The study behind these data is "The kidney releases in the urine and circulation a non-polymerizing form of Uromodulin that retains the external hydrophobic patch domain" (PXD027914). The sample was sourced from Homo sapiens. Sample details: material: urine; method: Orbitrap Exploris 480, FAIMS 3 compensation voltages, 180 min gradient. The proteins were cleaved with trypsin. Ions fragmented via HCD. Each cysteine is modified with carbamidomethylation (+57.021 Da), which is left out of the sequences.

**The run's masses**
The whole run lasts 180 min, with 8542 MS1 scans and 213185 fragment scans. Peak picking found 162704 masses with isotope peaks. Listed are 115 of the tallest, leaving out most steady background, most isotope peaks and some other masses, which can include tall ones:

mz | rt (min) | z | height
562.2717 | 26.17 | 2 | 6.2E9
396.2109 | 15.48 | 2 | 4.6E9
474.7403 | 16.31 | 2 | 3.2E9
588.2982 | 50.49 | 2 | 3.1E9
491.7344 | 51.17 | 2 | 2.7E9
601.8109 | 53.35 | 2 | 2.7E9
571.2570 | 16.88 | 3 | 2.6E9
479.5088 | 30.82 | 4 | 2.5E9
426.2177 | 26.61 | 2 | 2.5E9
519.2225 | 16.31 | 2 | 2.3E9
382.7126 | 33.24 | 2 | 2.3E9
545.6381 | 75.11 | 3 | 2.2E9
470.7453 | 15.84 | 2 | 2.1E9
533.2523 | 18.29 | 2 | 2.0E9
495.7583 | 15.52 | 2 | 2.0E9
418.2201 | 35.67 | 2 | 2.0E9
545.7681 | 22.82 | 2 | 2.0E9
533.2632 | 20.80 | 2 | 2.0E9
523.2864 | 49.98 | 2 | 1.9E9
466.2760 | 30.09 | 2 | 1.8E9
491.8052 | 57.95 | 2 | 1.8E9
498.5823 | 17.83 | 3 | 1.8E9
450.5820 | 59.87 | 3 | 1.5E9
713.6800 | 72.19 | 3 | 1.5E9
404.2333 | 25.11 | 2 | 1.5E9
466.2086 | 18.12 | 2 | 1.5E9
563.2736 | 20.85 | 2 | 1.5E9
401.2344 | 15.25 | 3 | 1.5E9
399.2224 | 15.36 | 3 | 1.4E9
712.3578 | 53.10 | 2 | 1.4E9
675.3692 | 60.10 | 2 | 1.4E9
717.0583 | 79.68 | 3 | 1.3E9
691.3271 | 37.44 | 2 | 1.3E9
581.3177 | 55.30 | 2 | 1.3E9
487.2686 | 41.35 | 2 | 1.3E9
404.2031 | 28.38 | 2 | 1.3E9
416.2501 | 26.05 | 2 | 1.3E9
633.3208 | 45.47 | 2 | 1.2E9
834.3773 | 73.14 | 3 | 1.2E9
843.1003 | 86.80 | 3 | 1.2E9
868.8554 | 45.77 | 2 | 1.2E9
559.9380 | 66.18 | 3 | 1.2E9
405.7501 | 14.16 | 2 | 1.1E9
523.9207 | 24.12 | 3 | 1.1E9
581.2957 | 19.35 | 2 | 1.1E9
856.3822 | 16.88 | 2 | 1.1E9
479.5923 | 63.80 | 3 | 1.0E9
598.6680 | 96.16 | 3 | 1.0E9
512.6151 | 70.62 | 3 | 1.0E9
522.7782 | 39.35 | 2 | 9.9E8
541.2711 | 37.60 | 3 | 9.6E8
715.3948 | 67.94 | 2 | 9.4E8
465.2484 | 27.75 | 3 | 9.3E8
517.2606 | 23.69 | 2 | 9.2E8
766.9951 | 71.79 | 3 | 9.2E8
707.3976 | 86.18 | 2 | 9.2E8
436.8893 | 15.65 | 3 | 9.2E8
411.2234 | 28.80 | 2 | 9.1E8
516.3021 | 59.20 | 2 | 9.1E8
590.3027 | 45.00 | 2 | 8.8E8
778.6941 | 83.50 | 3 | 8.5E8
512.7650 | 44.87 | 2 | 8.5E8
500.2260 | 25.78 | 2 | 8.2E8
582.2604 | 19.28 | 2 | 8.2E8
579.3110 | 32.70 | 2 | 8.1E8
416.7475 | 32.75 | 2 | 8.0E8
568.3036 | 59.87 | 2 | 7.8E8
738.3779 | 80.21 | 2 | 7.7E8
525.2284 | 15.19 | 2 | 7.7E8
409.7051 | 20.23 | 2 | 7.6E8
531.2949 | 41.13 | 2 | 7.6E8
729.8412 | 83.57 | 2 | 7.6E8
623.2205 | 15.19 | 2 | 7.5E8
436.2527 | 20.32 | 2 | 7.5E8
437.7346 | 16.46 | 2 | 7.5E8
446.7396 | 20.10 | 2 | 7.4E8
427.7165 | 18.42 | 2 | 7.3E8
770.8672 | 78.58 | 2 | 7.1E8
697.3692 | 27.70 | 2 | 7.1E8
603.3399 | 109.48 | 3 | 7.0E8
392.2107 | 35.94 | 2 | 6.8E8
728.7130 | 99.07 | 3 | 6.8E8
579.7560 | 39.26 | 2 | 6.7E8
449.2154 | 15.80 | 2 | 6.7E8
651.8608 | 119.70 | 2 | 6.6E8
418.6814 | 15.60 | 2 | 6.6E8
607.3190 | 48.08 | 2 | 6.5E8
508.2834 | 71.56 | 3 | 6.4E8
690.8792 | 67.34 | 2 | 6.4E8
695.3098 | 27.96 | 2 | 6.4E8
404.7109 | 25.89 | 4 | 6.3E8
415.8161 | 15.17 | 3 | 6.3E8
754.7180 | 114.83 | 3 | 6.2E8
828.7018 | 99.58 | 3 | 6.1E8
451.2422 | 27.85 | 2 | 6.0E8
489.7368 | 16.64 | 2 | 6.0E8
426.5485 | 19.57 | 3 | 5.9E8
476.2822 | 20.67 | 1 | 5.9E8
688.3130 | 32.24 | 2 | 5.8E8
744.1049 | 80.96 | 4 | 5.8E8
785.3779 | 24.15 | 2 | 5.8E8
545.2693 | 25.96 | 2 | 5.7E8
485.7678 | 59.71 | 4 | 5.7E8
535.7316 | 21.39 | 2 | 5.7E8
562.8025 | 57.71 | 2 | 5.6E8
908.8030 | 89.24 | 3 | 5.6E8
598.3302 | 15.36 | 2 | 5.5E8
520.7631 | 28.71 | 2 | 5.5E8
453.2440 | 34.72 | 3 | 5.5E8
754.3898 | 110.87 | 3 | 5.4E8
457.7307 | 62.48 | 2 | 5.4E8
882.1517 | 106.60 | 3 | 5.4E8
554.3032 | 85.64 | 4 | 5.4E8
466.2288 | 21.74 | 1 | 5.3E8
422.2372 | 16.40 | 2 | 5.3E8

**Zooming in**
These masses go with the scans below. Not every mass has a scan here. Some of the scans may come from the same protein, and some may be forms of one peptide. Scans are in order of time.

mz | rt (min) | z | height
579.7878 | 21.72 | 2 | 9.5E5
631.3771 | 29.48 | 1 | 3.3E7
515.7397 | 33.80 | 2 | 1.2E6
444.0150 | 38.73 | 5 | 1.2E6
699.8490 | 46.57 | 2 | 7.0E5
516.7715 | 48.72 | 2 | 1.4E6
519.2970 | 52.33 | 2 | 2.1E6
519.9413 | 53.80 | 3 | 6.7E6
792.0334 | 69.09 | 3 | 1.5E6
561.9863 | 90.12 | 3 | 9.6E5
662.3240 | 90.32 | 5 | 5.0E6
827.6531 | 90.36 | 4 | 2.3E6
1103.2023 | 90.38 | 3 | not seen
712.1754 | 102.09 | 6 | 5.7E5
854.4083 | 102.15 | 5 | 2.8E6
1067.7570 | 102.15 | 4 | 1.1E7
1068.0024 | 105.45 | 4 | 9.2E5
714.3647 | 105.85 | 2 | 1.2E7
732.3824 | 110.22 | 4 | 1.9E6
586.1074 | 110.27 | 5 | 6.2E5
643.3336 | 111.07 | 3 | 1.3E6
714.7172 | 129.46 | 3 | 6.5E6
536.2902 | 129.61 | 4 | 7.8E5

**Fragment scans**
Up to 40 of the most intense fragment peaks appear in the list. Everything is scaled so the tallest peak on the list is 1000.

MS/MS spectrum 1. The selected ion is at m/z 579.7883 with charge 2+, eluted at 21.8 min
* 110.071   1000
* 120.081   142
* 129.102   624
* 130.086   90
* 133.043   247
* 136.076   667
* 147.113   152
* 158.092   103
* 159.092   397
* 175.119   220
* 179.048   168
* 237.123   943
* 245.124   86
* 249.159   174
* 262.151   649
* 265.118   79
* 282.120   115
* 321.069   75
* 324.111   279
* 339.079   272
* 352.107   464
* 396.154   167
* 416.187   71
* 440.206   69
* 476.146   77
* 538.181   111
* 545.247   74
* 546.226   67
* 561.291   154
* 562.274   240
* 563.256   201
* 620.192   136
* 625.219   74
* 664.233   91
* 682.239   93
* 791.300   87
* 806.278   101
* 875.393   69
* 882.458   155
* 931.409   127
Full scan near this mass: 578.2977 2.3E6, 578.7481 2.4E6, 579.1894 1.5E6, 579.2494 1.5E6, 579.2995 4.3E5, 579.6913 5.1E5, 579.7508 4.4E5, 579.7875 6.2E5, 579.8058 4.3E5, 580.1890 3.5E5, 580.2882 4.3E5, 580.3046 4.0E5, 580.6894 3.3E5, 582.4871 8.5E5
Top hit: KVTEEDFYK
Confidence: 0.90
Lower-ranked matches: none
Source protein: Bile salt-activated lipase (CEL, P19835)
Ions assigned:
immonium Y: 136.076
y1-18: 129.102
y1: 147.113
immonium F: 120.081
y7: 931.409
y1-17: 130.086

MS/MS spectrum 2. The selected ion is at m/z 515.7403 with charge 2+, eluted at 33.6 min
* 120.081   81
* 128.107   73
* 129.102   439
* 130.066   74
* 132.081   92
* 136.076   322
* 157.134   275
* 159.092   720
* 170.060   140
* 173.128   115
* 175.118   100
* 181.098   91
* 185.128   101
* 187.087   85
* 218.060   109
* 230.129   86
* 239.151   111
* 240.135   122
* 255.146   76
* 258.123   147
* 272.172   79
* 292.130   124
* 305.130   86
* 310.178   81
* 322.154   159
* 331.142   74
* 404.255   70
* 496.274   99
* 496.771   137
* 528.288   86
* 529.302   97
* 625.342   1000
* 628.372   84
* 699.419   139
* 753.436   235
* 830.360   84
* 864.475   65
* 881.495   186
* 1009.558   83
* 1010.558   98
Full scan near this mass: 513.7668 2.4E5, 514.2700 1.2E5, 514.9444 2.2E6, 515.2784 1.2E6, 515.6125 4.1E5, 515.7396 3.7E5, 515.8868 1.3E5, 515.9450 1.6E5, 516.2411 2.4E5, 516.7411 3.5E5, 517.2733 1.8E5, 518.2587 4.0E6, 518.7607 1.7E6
Top hit: VTEEDFYK
Confidence: 0.90
Lower-ranked matches: none
Source protein: Bile salt-activated lipase (CEL, P19835)
Ions assigned:
y1-18: 129.102
immonium Y: 136.076
a2: 173.128
y6: 830.360
y2: 310.178
immonium F: 120.081

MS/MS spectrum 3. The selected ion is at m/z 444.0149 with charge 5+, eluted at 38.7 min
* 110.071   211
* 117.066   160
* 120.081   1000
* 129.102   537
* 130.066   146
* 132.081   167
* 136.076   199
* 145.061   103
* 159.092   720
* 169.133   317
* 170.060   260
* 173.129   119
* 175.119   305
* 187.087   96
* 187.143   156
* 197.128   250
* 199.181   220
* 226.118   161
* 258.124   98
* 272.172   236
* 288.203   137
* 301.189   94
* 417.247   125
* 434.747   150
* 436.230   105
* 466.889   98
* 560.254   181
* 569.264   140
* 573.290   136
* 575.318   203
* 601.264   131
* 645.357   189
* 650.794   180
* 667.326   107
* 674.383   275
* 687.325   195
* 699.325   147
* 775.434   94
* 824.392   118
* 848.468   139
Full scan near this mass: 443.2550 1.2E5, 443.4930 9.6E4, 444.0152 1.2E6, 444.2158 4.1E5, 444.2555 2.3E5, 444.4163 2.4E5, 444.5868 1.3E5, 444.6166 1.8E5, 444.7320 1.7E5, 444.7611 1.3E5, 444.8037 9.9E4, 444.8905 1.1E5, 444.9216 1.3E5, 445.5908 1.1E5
Top hit: GSWVNKFPVEM(+15.99)THNHNFR
Confidence: 0.99
Lower-ranked matches: none
Source protein: Heparin cofactor 2 (SERPIND1, P05546)
Ions assigned:
immonium F: 120.081
immonium W: 159.092
int(PV-28): 169.133
y1: 175.119
int(PV): 197.128
immonium H: 110.071
y5: 687.325
y10^2: 650.794
a2: 117.066
y11^2: 699.325
y9-64^2: 569.264
y4: 573.290
y9^2: 601.264
y6: 824.392
y11-64^2: 667.326
y3: 436.230
b2: 145.061

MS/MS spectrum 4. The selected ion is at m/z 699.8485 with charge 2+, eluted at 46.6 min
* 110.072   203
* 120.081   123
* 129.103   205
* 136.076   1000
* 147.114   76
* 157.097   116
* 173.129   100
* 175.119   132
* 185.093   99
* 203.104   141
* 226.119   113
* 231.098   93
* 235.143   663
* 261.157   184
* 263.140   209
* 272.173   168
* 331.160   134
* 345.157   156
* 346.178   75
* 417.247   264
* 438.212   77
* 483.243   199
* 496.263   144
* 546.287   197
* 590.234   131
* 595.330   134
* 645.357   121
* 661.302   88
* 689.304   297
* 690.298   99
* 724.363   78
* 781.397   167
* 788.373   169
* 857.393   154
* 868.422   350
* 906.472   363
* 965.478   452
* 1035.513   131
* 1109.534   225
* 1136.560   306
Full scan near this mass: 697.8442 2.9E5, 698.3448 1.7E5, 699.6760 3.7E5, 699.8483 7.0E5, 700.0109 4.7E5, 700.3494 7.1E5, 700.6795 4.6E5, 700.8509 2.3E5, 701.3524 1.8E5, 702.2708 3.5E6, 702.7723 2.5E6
Top hit: VYTEGGFVEGVNK
Confidence: 0.99
Lower-ranked matches: none
Source protein: Bile salt-activated lipase (CEL, P19835)
Ions assigned:
immonium Y: 136.076
a2: 235.143
y9: 906.472
y11: 1136.560
y4: 417.247
b2: 263.140
y1-18: 129.103
y5: 546.287
y2: 261.157
int(TE-28): 203.104
y10: 1035.513
immonium F: 120.081
y6: 645.357
int(GV): 157.097
int(TE): 231.098
y1: 147.114
b3-18: 346.178

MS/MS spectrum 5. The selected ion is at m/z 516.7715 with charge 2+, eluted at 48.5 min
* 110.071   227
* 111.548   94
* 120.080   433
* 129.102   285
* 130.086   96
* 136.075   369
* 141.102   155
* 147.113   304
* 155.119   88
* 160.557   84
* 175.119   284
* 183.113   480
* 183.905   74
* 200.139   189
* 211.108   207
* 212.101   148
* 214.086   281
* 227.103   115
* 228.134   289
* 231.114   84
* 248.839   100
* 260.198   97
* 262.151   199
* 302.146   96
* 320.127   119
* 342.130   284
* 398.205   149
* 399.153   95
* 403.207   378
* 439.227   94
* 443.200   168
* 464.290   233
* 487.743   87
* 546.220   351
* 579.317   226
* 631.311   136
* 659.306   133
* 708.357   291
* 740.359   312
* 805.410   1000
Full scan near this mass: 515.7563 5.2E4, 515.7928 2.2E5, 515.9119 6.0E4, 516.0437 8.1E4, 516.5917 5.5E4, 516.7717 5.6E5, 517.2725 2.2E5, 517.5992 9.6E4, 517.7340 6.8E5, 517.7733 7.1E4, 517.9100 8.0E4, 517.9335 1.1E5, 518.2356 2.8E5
Top hit: INPEDGFIK
Confidence: 0.99
Lower-ranked matches: none
Source protein: Cadherin-11 (CDH11, P55287)
Ions assigned:
y7: 805.410
immonium F: 120.080
y7^2: 403.207
int(PEDGF): 546.220
y1: 147.113
y6: 708.357
b2: 228.134
y1-18: 129.102
int(PED): 342.130
y4: 464.290
y5: 579.317
b2-17: 211.108
a2: 200.139
int(NP): 212.101
int(PEDGFI): 659.306
int(DGF): 320.127
int(PE): 227.103
y2: 260.198
y1-17: 130.086
int(PEDG): 399.153

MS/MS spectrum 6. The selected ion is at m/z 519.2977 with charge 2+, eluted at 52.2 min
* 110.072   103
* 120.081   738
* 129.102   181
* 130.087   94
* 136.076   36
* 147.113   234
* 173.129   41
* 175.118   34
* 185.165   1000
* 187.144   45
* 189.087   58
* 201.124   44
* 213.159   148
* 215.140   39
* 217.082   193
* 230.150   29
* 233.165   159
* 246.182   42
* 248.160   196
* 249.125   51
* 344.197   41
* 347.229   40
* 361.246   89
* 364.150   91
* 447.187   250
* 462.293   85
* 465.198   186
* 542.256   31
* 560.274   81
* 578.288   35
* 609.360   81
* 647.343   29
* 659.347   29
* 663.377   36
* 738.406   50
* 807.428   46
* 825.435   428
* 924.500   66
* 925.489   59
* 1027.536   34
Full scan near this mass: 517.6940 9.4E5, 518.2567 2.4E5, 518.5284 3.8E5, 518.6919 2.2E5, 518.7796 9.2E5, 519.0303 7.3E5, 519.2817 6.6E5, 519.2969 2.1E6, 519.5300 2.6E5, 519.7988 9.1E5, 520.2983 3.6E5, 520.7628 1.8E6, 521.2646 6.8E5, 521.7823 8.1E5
Top hit: LVSEFTITK
Confidence: 0.99
Lower-ranked matches: none
Source protein: Bile salt-activated lipase (CEL, P19835)
Ions assigned:
a2: 185.165
immonium F: 120.081
y7: 825.435
y1: 147.113
y2: 248.160
int(SE): 217.082
int(SEFT): 465.198
y1-18: 129.102
b2: 213.159
y1-17: 130.087
int(SEF): 364.150
y3: 361.246
y4: 462.293
y5: 609.360
y8: 924.500
int(SE-28): 189.087
int(FT): 249.125
y6: 738.406
y7-18: 807.428
int(TI-28): 187.144
int(TI): 215.140
y2-18: 230.150

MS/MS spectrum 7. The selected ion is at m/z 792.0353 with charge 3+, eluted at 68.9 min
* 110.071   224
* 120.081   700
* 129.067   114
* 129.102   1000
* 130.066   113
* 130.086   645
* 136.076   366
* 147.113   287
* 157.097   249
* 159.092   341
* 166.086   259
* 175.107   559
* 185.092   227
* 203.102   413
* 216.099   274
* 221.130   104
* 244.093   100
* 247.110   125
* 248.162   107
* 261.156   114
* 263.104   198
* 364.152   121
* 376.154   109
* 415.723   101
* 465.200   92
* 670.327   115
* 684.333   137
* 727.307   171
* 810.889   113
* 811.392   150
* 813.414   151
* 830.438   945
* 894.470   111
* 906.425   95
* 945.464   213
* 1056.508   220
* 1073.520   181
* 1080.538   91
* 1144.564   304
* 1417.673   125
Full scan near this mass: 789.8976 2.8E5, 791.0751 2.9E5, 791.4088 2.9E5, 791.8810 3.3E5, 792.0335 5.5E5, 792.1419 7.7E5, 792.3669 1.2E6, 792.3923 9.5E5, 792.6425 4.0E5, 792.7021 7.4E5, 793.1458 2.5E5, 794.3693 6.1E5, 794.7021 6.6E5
Top hit: TTFDVYTESWAQDPSQENKK
Confidence: 0.90
Lower-ranked matches: none
Source protein: Bile salt-activated lipase (CEL, P19835)
Ions assigned:
y1-18: 129.102
y7: 830.438
immonium F: 120.081
y1-17: 130.086
a2: 175.107
b2: 203.102
immonium Y: 136.076
immonium W: 159.092
y10: 1144.564
y1: 147.113
int(SQ): 216.099
b2-18: 185.092
y9-17: 1056.508
y8: 945.464
int(FD): 263.104
y9: 1073.520
y7-17: 813.414
int(PSQENK): 684.333
y12: 1417.673
int(TFD): 364.152
y7^2: 415.723
int(QD): 244.093
b4: 465.200

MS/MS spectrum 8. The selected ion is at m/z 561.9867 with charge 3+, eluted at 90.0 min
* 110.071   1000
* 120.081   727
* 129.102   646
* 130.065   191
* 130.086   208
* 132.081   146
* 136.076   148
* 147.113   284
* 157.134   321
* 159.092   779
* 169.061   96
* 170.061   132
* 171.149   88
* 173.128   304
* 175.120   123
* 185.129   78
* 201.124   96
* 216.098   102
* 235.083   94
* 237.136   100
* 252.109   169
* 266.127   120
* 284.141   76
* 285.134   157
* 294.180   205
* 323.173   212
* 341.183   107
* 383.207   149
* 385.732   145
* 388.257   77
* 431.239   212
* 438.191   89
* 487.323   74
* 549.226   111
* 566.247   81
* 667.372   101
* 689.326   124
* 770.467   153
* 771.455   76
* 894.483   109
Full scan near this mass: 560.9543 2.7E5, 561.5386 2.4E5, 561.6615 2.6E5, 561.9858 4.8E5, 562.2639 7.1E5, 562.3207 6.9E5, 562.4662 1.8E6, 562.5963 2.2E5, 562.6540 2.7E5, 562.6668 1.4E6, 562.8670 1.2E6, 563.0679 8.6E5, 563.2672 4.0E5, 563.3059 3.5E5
Top hit: AISQSGVALSPWVIQK
Confidence: 0.90
Lower-ranked matches: none
Source protein: Bile salt-activated lipase (CEL, P19835)
Ions assigned:
immonium W: 159.092
y1-18: 129.102
a2: 157.134
y1: 147.113
y1-17: 130.086
int(PWV): 383.207
y6^2: 385.732
b2: 185.129
y3: 388.257
y4: 487.323

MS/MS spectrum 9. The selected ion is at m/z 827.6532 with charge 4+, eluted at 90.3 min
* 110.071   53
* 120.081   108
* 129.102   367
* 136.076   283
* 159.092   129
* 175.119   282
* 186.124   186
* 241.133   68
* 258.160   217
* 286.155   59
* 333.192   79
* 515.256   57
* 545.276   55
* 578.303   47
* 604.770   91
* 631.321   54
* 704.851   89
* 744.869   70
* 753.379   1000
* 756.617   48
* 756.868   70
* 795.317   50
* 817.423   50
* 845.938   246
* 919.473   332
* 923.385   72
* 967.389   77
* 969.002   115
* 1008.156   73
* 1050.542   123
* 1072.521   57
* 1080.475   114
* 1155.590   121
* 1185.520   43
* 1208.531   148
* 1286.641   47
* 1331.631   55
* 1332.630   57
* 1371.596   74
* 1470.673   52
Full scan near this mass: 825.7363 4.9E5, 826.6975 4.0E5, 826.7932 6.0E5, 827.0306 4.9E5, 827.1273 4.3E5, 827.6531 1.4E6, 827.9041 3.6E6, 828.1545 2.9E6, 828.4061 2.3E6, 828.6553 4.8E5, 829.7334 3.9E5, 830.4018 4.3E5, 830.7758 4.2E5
Top hit: WVGADHADDIQYVFGKPFATPTGYRPQDR
Confidence: 0.99
Lower-ranked matches: none
Source protein: Bile salt-activated lipase (CEL, P19835)
Ions assigned:
y13^2: 753.379
y16^2: 919.473
immonium Y: 136.076
y1: 175.119
y15^2: 845.938
a2: 258.160
int(GK): 186.124
b11: 1208.531
immonium W: 159.092
y18^2: 1050.542
y17^2: 969.002
b10: 1080.475
immonium F: 120.081
b11^2: 604.770
y12^2: 704.851
int(FGK): 333.192
b9: 967.389
b12: 1371.596
y27^3: 1008.156
y13-17^2: 744.869
b2: 286.155
y9-17: 1072.521
y4: 515.256
y9^2: 545.276
y11^2: 631.321
immonium H: 110.071
b13: 1470.673
y14^2: 817.423

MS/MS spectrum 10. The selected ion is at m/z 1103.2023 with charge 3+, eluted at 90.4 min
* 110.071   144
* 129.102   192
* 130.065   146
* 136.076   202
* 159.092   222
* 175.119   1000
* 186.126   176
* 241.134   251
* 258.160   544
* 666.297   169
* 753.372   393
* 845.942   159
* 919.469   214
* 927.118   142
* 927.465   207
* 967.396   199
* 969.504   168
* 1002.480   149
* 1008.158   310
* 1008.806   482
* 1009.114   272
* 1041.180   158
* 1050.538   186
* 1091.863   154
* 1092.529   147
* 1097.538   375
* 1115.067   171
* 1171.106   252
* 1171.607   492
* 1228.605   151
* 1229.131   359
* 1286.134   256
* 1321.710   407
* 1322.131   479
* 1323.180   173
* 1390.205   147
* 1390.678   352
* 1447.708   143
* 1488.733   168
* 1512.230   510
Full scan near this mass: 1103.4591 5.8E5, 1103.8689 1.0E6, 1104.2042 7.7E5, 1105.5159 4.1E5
Same neutral mass as scan 9, in a different charge state and at about the same time. Shared peaks include that scan's b9, y1, y13^2, y15^2, y16^2, y18^2 and y27^3.
Top hit: WVGADHADDIQYVFGKPFATPTGYRPQDR
Confidence: 0.90
Lower-ranked matches: none
Source protein: Bile salt-activated lipase (CEL, P19835)
Ions assigned:
y1: 175.119
a2: 258.160
y20^2 13C: 1171.607
y13^2: 753.372
precursor-17^3: 1097.538
y12-18: 1390.678
y27^3: 1008.158
y22^2: 1286.134
y20^2: 1171.106
immonium W: 159.092
y16^2: 919.469
immonium Y: 136.076
b9: 967.396
y18^2: 1050.538
b6: 666.297
y13-17: 1488.733
y15^2: 845.942
y28^3: 1041.180
y21^2: 1228.605
y24^2: 1390.205
immonium H: 110.071
y25^2: 1447.708

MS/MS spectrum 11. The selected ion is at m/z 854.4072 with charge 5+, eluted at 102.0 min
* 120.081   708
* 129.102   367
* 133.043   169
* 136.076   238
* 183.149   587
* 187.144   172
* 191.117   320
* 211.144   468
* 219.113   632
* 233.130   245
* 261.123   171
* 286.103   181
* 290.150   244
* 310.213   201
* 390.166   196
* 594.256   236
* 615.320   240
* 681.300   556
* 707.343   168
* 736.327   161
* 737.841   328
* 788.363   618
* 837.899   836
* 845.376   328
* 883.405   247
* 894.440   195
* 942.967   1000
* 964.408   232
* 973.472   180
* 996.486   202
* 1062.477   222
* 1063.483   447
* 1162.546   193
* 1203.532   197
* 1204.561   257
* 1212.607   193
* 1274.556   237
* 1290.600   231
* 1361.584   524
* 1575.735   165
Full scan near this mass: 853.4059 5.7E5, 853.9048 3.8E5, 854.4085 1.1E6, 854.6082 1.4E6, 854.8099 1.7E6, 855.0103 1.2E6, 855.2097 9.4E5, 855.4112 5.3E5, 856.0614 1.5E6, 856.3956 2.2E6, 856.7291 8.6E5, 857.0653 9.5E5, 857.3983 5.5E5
Top hit: FAAPYEGFICESDQTKPLSNQPIVTISADDKDDTANGPR
Confidence: 0.90
Lower-ranked matches: none
Source protein: Cadherin-11 (CDH11, P55287)
Ions assigned:
y18^2: 942.967
y16^2: 837.899
immonium F: 120.081
b2: 219.113
y15^2: 788.363
int(PL-28): 183.149
y13^2: 681.300
y13: 1361.584
int(PL): 211.144
y14^2: 737.841
y8: 845.376
a2: 191.117
b8: 883.405
int(PY-28): 233.130
b3: 290.150
y6: 615.320
immonium Y: 136.076
y12: 1274.556
int(PYEGF): 594.256
b19-18^2: 1062.477
b9: 996.486
int(PIV): 310.213
y11: 1203.532
int(PYE): 390.166
y17^2: 894.440
y23^2: 1212.607
y9: 973.472
int(PY): 261.123
immonium C(cam): 133.043
int(PYEGFI): 707.343
y15: 1575.735
b7: 736.327

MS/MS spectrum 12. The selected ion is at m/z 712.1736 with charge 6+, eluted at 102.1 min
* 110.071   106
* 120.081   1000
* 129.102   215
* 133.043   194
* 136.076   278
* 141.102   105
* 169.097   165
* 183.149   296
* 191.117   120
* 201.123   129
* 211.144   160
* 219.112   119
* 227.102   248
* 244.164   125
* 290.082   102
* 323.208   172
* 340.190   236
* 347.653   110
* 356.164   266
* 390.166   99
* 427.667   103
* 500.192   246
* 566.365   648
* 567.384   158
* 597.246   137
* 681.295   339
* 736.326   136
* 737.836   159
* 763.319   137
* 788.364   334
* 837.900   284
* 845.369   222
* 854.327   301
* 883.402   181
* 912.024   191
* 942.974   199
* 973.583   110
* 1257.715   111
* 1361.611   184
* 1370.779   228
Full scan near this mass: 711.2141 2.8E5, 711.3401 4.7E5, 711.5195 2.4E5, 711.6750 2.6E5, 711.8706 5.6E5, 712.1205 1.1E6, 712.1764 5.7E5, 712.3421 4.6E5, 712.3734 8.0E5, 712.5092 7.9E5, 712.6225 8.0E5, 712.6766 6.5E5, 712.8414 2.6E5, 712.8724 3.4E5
The same neutral mass as scan 11, at another charge and at about the same time. Recurring here: that scan's b8, y8, y13, y13^2, y14^2, y15^2, y16^2 and y18^2.
Top hit: FAAPYEGFICESDQTKPLSNQPIVTISADDKDDTANGPR
Confidence: 0.60
Lower-ranked matches: none
Source protein: Cadherin-11 (CDH11, P55287), if the peptide is right
Ions assigned:
immonium F: 120.081
y13^2: 681.295
y15^2: 788.364
int(PL-28): 183.149
y16^2: 837.900
immonium Y: 136.076
y8: 845.369
y18^2: 942.974
immonium C(cam): 133.043
y13: 1361.611
b8: 883.402
int(AP): 169.097
int(PL): 211.144
y14^2: 737.836
b7: 736.326
int(LS): 201.123
a2: 191.117
b2: 219.112
int(AP-28): 141.102
int(CE): 290.082
int(PYE): 390.166
Probably co-isolated: THTCPPCPAPELLGGPSVFLFPPKPK, charge 4, m/z 711.87; its peaks: y2 244.164, b4 500.192, y5 566.365, b5 597.246, b7 854.327, y8 973.583, y13 1370.779

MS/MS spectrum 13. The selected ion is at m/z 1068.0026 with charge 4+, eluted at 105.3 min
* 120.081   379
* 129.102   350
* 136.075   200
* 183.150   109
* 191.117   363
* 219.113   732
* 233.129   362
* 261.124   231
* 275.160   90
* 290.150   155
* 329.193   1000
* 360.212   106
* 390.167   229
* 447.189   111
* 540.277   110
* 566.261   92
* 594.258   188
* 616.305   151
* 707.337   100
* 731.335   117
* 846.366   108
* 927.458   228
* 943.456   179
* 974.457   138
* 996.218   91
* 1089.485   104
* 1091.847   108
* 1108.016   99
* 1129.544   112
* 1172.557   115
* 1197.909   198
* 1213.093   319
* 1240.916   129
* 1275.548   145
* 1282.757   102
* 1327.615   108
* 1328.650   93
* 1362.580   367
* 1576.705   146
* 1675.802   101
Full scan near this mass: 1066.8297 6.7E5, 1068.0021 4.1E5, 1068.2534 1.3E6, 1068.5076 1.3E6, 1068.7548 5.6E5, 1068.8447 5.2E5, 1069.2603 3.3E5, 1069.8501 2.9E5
Relative to scan 11, the neutral mass is about 0.98 Da heavier. Recurring here: that scan's b2 and b3. Moved by the same mass: that scan's y6 to 616.305, y8 to 846.366, y9 to 974.457, y12 to 1275.548, y13 to 1362.580.
Top hit: FAAPYEGFICESDQTKPLSNQPIVTISADDKDDTAN(+0.98)GPR
Confidence: 0.85
Lower-ranked matches: none
Source protein: Cadherin-11 (CDH11, P55287)
Ions assigned:
y3: 329.193
b2: 219.113
immonium F: 120.081
y13: 1362.580
a2: 191.117
int(PY-28): 233.129
y23^2: 1213.093
int(PY): 261.124
int(PYE): 390.167
immonium Y: 136.075
int(PYEGF): 594.258
y18^2: 943.456
b3: 290.150
y6: 616.305
y15: 1576.705
y12: 1275.548
y9: 974.457
y7: 731.335
y31^3: 1129.544
int(PYEG): 447.189
int(PLSNQ): 540.277
y30^3: 1091.847
y8: 846.366
y10: 1089.485
y16: 1675.802
int(PYEGFI): 707.337
y21^2: 1108.016

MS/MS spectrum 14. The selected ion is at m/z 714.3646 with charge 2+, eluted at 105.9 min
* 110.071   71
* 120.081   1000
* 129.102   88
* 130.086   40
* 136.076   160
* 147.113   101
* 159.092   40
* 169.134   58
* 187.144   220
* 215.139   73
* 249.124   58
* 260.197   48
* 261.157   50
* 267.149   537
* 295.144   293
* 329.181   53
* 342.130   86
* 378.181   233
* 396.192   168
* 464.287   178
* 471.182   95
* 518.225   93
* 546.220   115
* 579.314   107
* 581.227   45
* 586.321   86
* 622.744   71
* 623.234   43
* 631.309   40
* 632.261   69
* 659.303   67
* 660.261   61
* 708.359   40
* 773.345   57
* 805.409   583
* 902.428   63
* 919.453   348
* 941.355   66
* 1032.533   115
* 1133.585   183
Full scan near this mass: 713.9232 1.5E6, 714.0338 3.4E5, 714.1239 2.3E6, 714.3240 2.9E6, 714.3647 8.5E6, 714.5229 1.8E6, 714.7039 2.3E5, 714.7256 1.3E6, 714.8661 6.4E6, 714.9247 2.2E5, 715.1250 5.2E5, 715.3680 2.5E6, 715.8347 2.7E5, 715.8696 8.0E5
Compared with scan 5, the neutral mass is about 395.19 Da heavier. Recurring here: scan 5's y1, y2, y4, y5, y6 and y7.
Top hit: FFTINPEDGFIK
Confidence: 0.99
Lower-ranked matches: none
Source protein: Cadherin-11 (CDH11, P55287)
Ions assigned:
immonium F: 120.081
y7: 805.409
a2: 267.149
y8: 919.453
b2: 295.144
b3-18: 378.181
int(TI-28): 187.144
y10: 1133.585
y4: 464.287
b3: 396.192
y9: 1032.533
int(PEDGF): 546.220
y5: 579.314
y1: 147.113
y1-18: 129.102
int(PED): 342.130
int(TI): 215.139
int(PEDGFI): 659.303
y8-17: 902.428
int(FT): 249.124
int(TIN): 329.181
y2: 260.197
y1-17: 130.086
y6: 708.359

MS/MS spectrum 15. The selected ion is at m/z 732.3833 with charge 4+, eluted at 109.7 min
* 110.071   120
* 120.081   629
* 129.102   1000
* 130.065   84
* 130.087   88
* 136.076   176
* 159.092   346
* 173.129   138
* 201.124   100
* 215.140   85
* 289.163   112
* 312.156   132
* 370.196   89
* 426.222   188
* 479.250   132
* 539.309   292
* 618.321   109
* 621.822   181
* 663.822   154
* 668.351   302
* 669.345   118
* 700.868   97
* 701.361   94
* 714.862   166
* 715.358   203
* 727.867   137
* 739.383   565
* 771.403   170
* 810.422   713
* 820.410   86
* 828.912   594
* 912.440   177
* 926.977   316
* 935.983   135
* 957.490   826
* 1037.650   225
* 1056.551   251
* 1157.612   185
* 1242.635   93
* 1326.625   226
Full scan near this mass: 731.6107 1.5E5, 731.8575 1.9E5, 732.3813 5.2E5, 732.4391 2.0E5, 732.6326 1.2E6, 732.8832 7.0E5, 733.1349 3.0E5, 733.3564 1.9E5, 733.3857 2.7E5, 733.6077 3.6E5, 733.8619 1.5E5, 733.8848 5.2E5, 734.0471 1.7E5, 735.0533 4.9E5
Top hit: TTKPLDREETAWLN(+0.98)ITVFAAEIHNR
Confidence: 0.98
Lower-ranked matches: none
Source protein: Cadherin-11 (CDH11, P55287)
Ions assigned:
y8: 957.490
y7: 810.422
immonium F: 120.081
b14^2: 828.912
y6: 739.383
immonium W: 159.092
b16-18^2: 926.977
y5: 668.351
y4: 539.309
y9: 1056.551
b12^2 13C: 715.358
y3: 426.222
y10: 1157.612
b11^2: 621.822
b13^2: 771.403
b12^2: 714.862
int(TV-28): 173.129
b16^2: 935.983
y8^2: 479.250
immonium H: 110.071
y2: 289.163
int(TV): 201.124
b11: 1242.635
y6^2: 370.196
b14-17^2: 820.410
int(IT): 215.140

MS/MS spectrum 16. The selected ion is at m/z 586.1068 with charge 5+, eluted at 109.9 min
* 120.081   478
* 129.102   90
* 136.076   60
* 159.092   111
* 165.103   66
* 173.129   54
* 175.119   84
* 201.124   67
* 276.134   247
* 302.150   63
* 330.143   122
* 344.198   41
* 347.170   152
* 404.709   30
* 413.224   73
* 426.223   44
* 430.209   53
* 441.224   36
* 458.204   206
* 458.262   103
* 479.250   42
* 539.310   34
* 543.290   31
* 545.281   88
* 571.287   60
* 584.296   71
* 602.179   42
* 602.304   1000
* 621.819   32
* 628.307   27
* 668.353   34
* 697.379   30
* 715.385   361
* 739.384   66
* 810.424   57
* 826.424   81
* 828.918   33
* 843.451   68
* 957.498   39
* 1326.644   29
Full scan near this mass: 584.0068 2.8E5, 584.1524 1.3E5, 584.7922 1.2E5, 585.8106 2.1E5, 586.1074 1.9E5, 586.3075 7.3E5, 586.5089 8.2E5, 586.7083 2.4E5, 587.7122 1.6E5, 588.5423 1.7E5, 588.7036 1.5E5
The same neutral mass as scan 15, in a different charge state and at about the same time. The peaks in common include scan 15's b14^2, y3, y4, y5, y6, y7, y8 and y8^2.
Top hit: TTKPLDREETAWLN(+0.98)ITVFAAEIHNR
Confidence: 0.90
Lower-ranked matches: none
Source protein: Cadherin-11 (CDH11, P55287)
Ions assigned:
immonium F: 120.081
immonium W: 159.092
y1: 175.119
y6: 739.384
y7: 810.424
y3: 426.223
y8^2: 479.250
y8: 957.498
y5: 668.353
y4: 539.310
b14^2: 828.918
b11^2: 621.819

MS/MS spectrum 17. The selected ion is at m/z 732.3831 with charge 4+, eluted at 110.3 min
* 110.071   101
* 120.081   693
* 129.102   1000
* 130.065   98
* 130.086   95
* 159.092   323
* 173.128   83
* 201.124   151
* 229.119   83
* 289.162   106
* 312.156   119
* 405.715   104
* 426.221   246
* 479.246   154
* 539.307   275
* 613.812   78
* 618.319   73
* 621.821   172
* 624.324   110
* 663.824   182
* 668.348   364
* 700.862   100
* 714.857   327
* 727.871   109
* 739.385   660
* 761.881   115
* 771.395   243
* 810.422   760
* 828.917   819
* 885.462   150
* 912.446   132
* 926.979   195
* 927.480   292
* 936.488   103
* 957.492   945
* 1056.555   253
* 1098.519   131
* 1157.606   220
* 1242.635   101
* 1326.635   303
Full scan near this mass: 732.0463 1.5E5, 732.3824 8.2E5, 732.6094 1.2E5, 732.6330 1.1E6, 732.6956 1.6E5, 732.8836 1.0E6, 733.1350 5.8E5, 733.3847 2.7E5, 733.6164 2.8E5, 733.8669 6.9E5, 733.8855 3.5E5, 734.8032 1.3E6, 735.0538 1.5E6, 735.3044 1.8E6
The same precursor as scan 15. Recurring here: scan 15's y4, y5, y6, y7, y8, y8^2, y9 and y10.
Top hit: TTKPLDREETAWLN(+0.98)ITVFAAEIHNR
Confidence: 0.98
Lower-ranked matches: none
Source protein: Cadherin-11 (CDH11, P55287)
Ions assigned:
y8: 957.492
b14^2: 828.917
y7: 810.422
immonium F: 120.081
y6: 739.385
y5: 668.348
b12^2: 714.857
immonium W: 159.092
b16-18^2 13C: 927.480
y4: 539.307
y9: 1056.555
y3: 426.221
b13^2: 771.395
y10: 1157.606
b16-18^2: 926.979
b11^2: 621.821
y8^2: 479.246
int(TV): 201.124
b15^2: 885.462
b16^3: 624.324
y2: 289.162
y7^2: 405.715
b11: 1242.635
immonium H: 110.071
int(TV-28): 173.128
int(LD): 229.119

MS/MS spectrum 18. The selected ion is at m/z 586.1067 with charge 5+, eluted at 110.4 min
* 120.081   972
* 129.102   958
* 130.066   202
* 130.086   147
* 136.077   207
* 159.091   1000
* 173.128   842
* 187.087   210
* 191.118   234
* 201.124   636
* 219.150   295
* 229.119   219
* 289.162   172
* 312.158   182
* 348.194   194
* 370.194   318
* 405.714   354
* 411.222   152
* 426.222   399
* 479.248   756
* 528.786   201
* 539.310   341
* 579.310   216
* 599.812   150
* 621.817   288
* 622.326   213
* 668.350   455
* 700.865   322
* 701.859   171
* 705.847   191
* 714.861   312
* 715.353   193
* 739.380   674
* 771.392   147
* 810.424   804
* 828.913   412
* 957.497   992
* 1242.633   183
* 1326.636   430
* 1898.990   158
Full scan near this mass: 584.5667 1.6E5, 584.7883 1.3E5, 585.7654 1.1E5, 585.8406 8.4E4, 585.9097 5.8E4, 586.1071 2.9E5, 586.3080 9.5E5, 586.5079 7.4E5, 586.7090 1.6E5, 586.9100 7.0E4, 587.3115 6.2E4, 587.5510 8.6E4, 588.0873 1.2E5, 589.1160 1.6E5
The same precursor as scan 16. Shared peaks include scan 16's b14^2, y3, y4, y5, y6, y7, y8 and y8^2.
Top hit: TTKPLDREETAWLN(+0.98)ITVFAAEIHNR
Confidence: 0.90
Lower-ranked matches: none
Source protein: Cadherin-11 (CDH11, P55287)
Ions assigned:
immonium W: 159.091
y8: 957.497
immonium F: 120.081
int(TV-28): 173.128
y7: 810.424
y8^2: 479.248
y6: 739.380
int(TV): 201.124
y5: 668.350
b14^2: 828.913
y3: 426.222
y7^2: 405.714
y4: 539.310
y6^2: 370.194
b12^2: 714.861
b11^2: 621.817
int(LD): 229.119
y10^2: 579.310
y9^2: 528.786
int(TVF): 348.194
b12-18^2: 705.847
b11: 1242.633
y2: 289.162
b4-17: 411.222
b13^2: 771.392

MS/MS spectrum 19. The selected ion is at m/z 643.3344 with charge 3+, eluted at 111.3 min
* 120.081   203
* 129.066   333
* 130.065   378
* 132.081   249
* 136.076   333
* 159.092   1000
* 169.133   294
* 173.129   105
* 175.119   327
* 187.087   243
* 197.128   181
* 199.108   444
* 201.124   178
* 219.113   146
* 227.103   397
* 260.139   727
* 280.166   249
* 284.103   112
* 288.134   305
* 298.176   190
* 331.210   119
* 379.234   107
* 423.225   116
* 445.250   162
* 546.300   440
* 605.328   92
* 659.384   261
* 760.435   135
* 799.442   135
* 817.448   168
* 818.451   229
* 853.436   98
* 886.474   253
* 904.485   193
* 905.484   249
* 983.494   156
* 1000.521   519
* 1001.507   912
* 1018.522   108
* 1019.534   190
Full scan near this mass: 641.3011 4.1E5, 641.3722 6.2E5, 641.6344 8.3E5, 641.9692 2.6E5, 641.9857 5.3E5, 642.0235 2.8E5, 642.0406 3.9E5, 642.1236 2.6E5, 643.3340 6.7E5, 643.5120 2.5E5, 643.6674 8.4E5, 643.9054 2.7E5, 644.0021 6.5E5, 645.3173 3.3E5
Top hit: PEPVTVTWNSGTLTNGVR
Confidence: 0.99
Lower-ranked matches: none
Ions assigned:
immonium W: 159.092
y10-17: 1001.507
int(TW-28): 260.139
y10-18: 1000.521
a2: 199.108
y5: 546.300
b2: 227.103
y1: 175.119
int(TW): 288.134
int(PV-28): 169.133
y6: 659.384
y9-18: 886.474
int(PVT-18): 280.166
y9: 904.485
int(PVT): 298.176
int(PV): 197.128
int(VT): 201.124
y8: 817.448
y4: 445.250
y8-18: 799.442
y7: 760.435
y3: 331.210
b4: 423.225
y10: 1018.522
int(VT-28): 173.129
b6-18: 605.328

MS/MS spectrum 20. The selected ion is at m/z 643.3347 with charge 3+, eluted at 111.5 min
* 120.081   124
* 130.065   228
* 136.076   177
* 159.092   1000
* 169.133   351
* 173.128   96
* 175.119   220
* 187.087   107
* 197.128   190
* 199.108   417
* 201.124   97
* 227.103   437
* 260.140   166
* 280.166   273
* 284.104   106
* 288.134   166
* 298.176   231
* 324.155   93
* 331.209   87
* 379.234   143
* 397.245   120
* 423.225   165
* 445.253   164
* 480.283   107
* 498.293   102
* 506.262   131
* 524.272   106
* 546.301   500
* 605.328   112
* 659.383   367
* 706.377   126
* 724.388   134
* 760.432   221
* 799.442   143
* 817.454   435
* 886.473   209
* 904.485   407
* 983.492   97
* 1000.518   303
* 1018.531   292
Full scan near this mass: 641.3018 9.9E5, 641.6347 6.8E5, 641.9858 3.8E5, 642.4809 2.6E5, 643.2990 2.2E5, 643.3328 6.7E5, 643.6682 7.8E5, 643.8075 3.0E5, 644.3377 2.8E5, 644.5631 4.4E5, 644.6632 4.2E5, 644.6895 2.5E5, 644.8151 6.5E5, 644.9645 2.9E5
The same precursor as scan 19 and at about the same time. Recurring here: that scan's y3, y4, y5, y6, y7, y8, y9 and y10.
Top hit: PEPVTVTWNSGTLTNGVR
Confidence: 0.99
Lower-ranked matches: none
Ions assigned:
immonium W: 159.092
y5: 546.301
b2: 227.103
y8: 817.454
a2: 199.108
y9: 904.485
y6: 659.383
int(PV-28): 169.133
y10-18: 1000.518
y10: 1018.531
int(PVT-18): 280.166
int(PVT): 298.176
y7: 760.432
y1: 175.119
y9-18: 886.473
int(PV): 197.128
int(TW): 288.134
int(TW-28): 260.140
b4: 423.225
y4: 445.253
y8-18: 799.442
b7: 724.388
b5-18: 506.262
b7-18: 706.377
int(PVTV): 397.245
b6-18: 605.328
b5: 524.272
int(PVTVT): 498.293
int(VT): 201.124
int(VT-28): 173.128
b3: 324.155
y3: 331.209

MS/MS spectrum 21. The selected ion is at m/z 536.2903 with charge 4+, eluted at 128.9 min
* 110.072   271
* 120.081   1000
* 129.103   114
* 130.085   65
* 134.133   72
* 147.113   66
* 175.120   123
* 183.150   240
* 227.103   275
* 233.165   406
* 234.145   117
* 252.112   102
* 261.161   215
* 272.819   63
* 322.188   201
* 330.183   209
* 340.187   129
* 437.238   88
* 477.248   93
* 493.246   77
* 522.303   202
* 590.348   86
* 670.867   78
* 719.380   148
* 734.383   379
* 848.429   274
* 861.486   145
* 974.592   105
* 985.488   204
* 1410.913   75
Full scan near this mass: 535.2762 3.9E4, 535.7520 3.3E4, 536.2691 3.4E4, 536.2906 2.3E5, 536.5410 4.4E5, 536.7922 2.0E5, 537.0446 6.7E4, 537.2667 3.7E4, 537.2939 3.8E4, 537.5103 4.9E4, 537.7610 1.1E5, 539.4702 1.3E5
Top hit: FIFSLPPEIIHNPN(+0.98)FTVR
Confidence: 0.85
Lower-ranked matches: none
Source protein: Cadherin-11 (CDH11, P55287)
Ions assigned:
immonium F: 120.081
a2: 233.165
y6: 734.383
int(PE): 227.103
y7: 848.429
immonium H: 110.072
b2: 261.161
y8: 985.488
y4: 522.303
y12^2: 719.380
int(PEI): 340.187
y1: 175.120
int(HN): 252.112
b4-18: 477.248
int(LPPE): 437.238
y8^2: 493.246

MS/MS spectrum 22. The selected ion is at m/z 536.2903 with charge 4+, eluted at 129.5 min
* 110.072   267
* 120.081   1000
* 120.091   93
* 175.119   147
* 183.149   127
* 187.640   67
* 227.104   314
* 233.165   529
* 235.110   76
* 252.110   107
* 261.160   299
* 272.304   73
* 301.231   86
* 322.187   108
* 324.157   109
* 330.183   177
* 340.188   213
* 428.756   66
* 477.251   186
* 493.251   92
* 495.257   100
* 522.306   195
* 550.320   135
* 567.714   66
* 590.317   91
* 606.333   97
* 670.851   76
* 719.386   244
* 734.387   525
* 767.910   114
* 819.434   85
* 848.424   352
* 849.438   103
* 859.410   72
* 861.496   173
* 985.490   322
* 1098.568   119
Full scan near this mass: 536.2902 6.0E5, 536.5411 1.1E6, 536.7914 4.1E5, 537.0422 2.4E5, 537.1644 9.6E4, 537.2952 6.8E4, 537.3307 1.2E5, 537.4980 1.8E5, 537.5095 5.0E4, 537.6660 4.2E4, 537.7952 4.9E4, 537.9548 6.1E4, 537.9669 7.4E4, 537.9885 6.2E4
The same precursor as scan 21. Recurring here: that scan's b2, y1, y4, y6, y7, y8, y8^2 and y12^2.
Top hit: FIFSLPPEIIHNPN(+0.98)FTVR
Confidence: 0.95
Lower-ranked matches: none
Source protein: Cadherin-11 (CDH11, P55287)
Ions assigned:
immonium F: 120.081
a2: 233.165
y6: 734.387
y7: 848.424
y8: 985.490
int(PE): 227.104
b2: 261.160
immonium H: 110.072
y12^2: 719.386
int(PEI): 340.188
y4: 522.306
b4-18: 477.251
y1: 175.119
y9: 1098.568
y13^2: 767.910
int(PPE): 324.157
int(HN): 252.110
b4: 495.257
y10^2: 606.333
y8^2: 493.251
y11^2: 670.851
int(FS): 235.110

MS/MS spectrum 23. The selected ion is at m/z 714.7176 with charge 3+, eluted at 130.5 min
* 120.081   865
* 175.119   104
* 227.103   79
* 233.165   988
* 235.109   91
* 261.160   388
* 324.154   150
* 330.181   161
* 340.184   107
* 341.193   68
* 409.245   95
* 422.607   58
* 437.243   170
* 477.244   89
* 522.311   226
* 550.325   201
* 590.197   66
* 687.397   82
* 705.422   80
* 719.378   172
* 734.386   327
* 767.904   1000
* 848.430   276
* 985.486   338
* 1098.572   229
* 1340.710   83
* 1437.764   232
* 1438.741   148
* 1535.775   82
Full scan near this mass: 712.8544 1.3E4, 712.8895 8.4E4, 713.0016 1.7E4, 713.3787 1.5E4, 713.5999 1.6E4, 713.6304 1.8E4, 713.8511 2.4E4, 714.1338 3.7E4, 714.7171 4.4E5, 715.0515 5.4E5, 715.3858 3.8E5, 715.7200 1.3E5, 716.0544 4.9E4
Same neutral mass as scan 21, at another charge, but 2 min later. Shared peaks include scan 21's b2, y1, y4, y6, y7, y8 and y12^2.
Top hit: FIFSLPPEIIHNPN(+0.98)FTVR
Confidence: 0.95
Lower-ranked matches: none
Source protein: Cadherin-11 (CDH11, P55287)
Ions assigned:
y13^2: 767.904
a2: 233.165
immonium F: 120.081
b2: 261.160
y8: 985.486
y6: 734.386
y7: 848.430
y12: 1437.764
y9: 1098.572
y4: 522.311
int(PPEII): 550.325
y12^2: 719.378
int(LPPE): 437.243
int(PPE): 324.154
y1: 175.119
int(FS): 235.109
b4-18: 477.244
y11: 1340.710
b6-18: 687.397
int(PE): 227.103

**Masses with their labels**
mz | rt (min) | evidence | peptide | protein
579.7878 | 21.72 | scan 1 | KVTEEDFYK | CEL
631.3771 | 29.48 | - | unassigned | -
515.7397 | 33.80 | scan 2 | VTEEDFYK | CEL
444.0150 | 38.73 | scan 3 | GSWVNKFPVEM(+15.99)THNHNFR | SERPIND1
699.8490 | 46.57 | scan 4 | VYTEGGFVEGVNK | CEL
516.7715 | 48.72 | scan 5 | INPEDGFIK | CDH11
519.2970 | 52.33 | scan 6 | LVSEFTITK | CEL
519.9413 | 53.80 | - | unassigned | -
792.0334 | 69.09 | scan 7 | TTFDVYTESWAQDPSQENKK | CEL
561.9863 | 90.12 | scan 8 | AISQSGVALSPWVIQK | CEL
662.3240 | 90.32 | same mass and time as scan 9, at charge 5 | WVGADHADDIQYVFGKPFATPTGYRPQDR | CEL
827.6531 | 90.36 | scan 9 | WVGADHADDIQYVFGKPFATPTGYRPQDR | CEL
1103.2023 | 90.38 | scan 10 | WVGADHADDIQYVFGKPFATPTGYRPQDR | CEL
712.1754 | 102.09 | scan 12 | FAAPYEGFICESDQTKPLSNQPIVTISADDKDDTANGPR (uncertain) | CDH11, if the peptide is right
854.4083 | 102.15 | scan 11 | FAAPYEGFICESDQTKPLSNQPIVTISADDKDDTANGPR | CDH11
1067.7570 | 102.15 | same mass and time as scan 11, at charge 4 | FAAPYEGFICESDQTKPLSNQPIVTISADDKDDTANGPR | CDH11
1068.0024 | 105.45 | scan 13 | FAAPYEGFICESDQTKPLSNQPIVTISADDKDDTAN(+0.98)GPR | CDH11
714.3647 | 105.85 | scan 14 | FFTINPEDGFIK | CDH11
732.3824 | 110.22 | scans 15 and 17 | TTKPLDREETAWLN(+0.98)ITVFAAEIHNR | CDH11
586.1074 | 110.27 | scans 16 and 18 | TTKPLDREETAWLN(+0.98)ITVFAAEIHNR | CDH11
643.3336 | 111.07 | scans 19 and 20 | PEPVTVTWNSGTLTNGVR | -
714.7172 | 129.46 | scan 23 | FIFSLPPEIIHNPN(+0.98)FTVR | CDH11
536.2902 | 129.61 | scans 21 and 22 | FIFSLPPEIIHNPN(+0.98)FTVR | CDH11

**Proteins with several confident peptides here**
- Scans 1, 2, 4, 6, 7, 8, 9 and 10: 7 peptides of Bile salt-activated lipase (CEL, P19835). These scans cover residues 26-38, 236-251, 358-375, 382-401 and 450-478 of its 753 residues.
- Scans 5, 11, 13, 14, 15, 16, 17, 18, 21, 22 and 23: 5 peptides of Cadherin-11 (CDH11, P55287). These scans cover residues 430-466 and 488-544 of its 796 residues. Scan 12 may belong here too.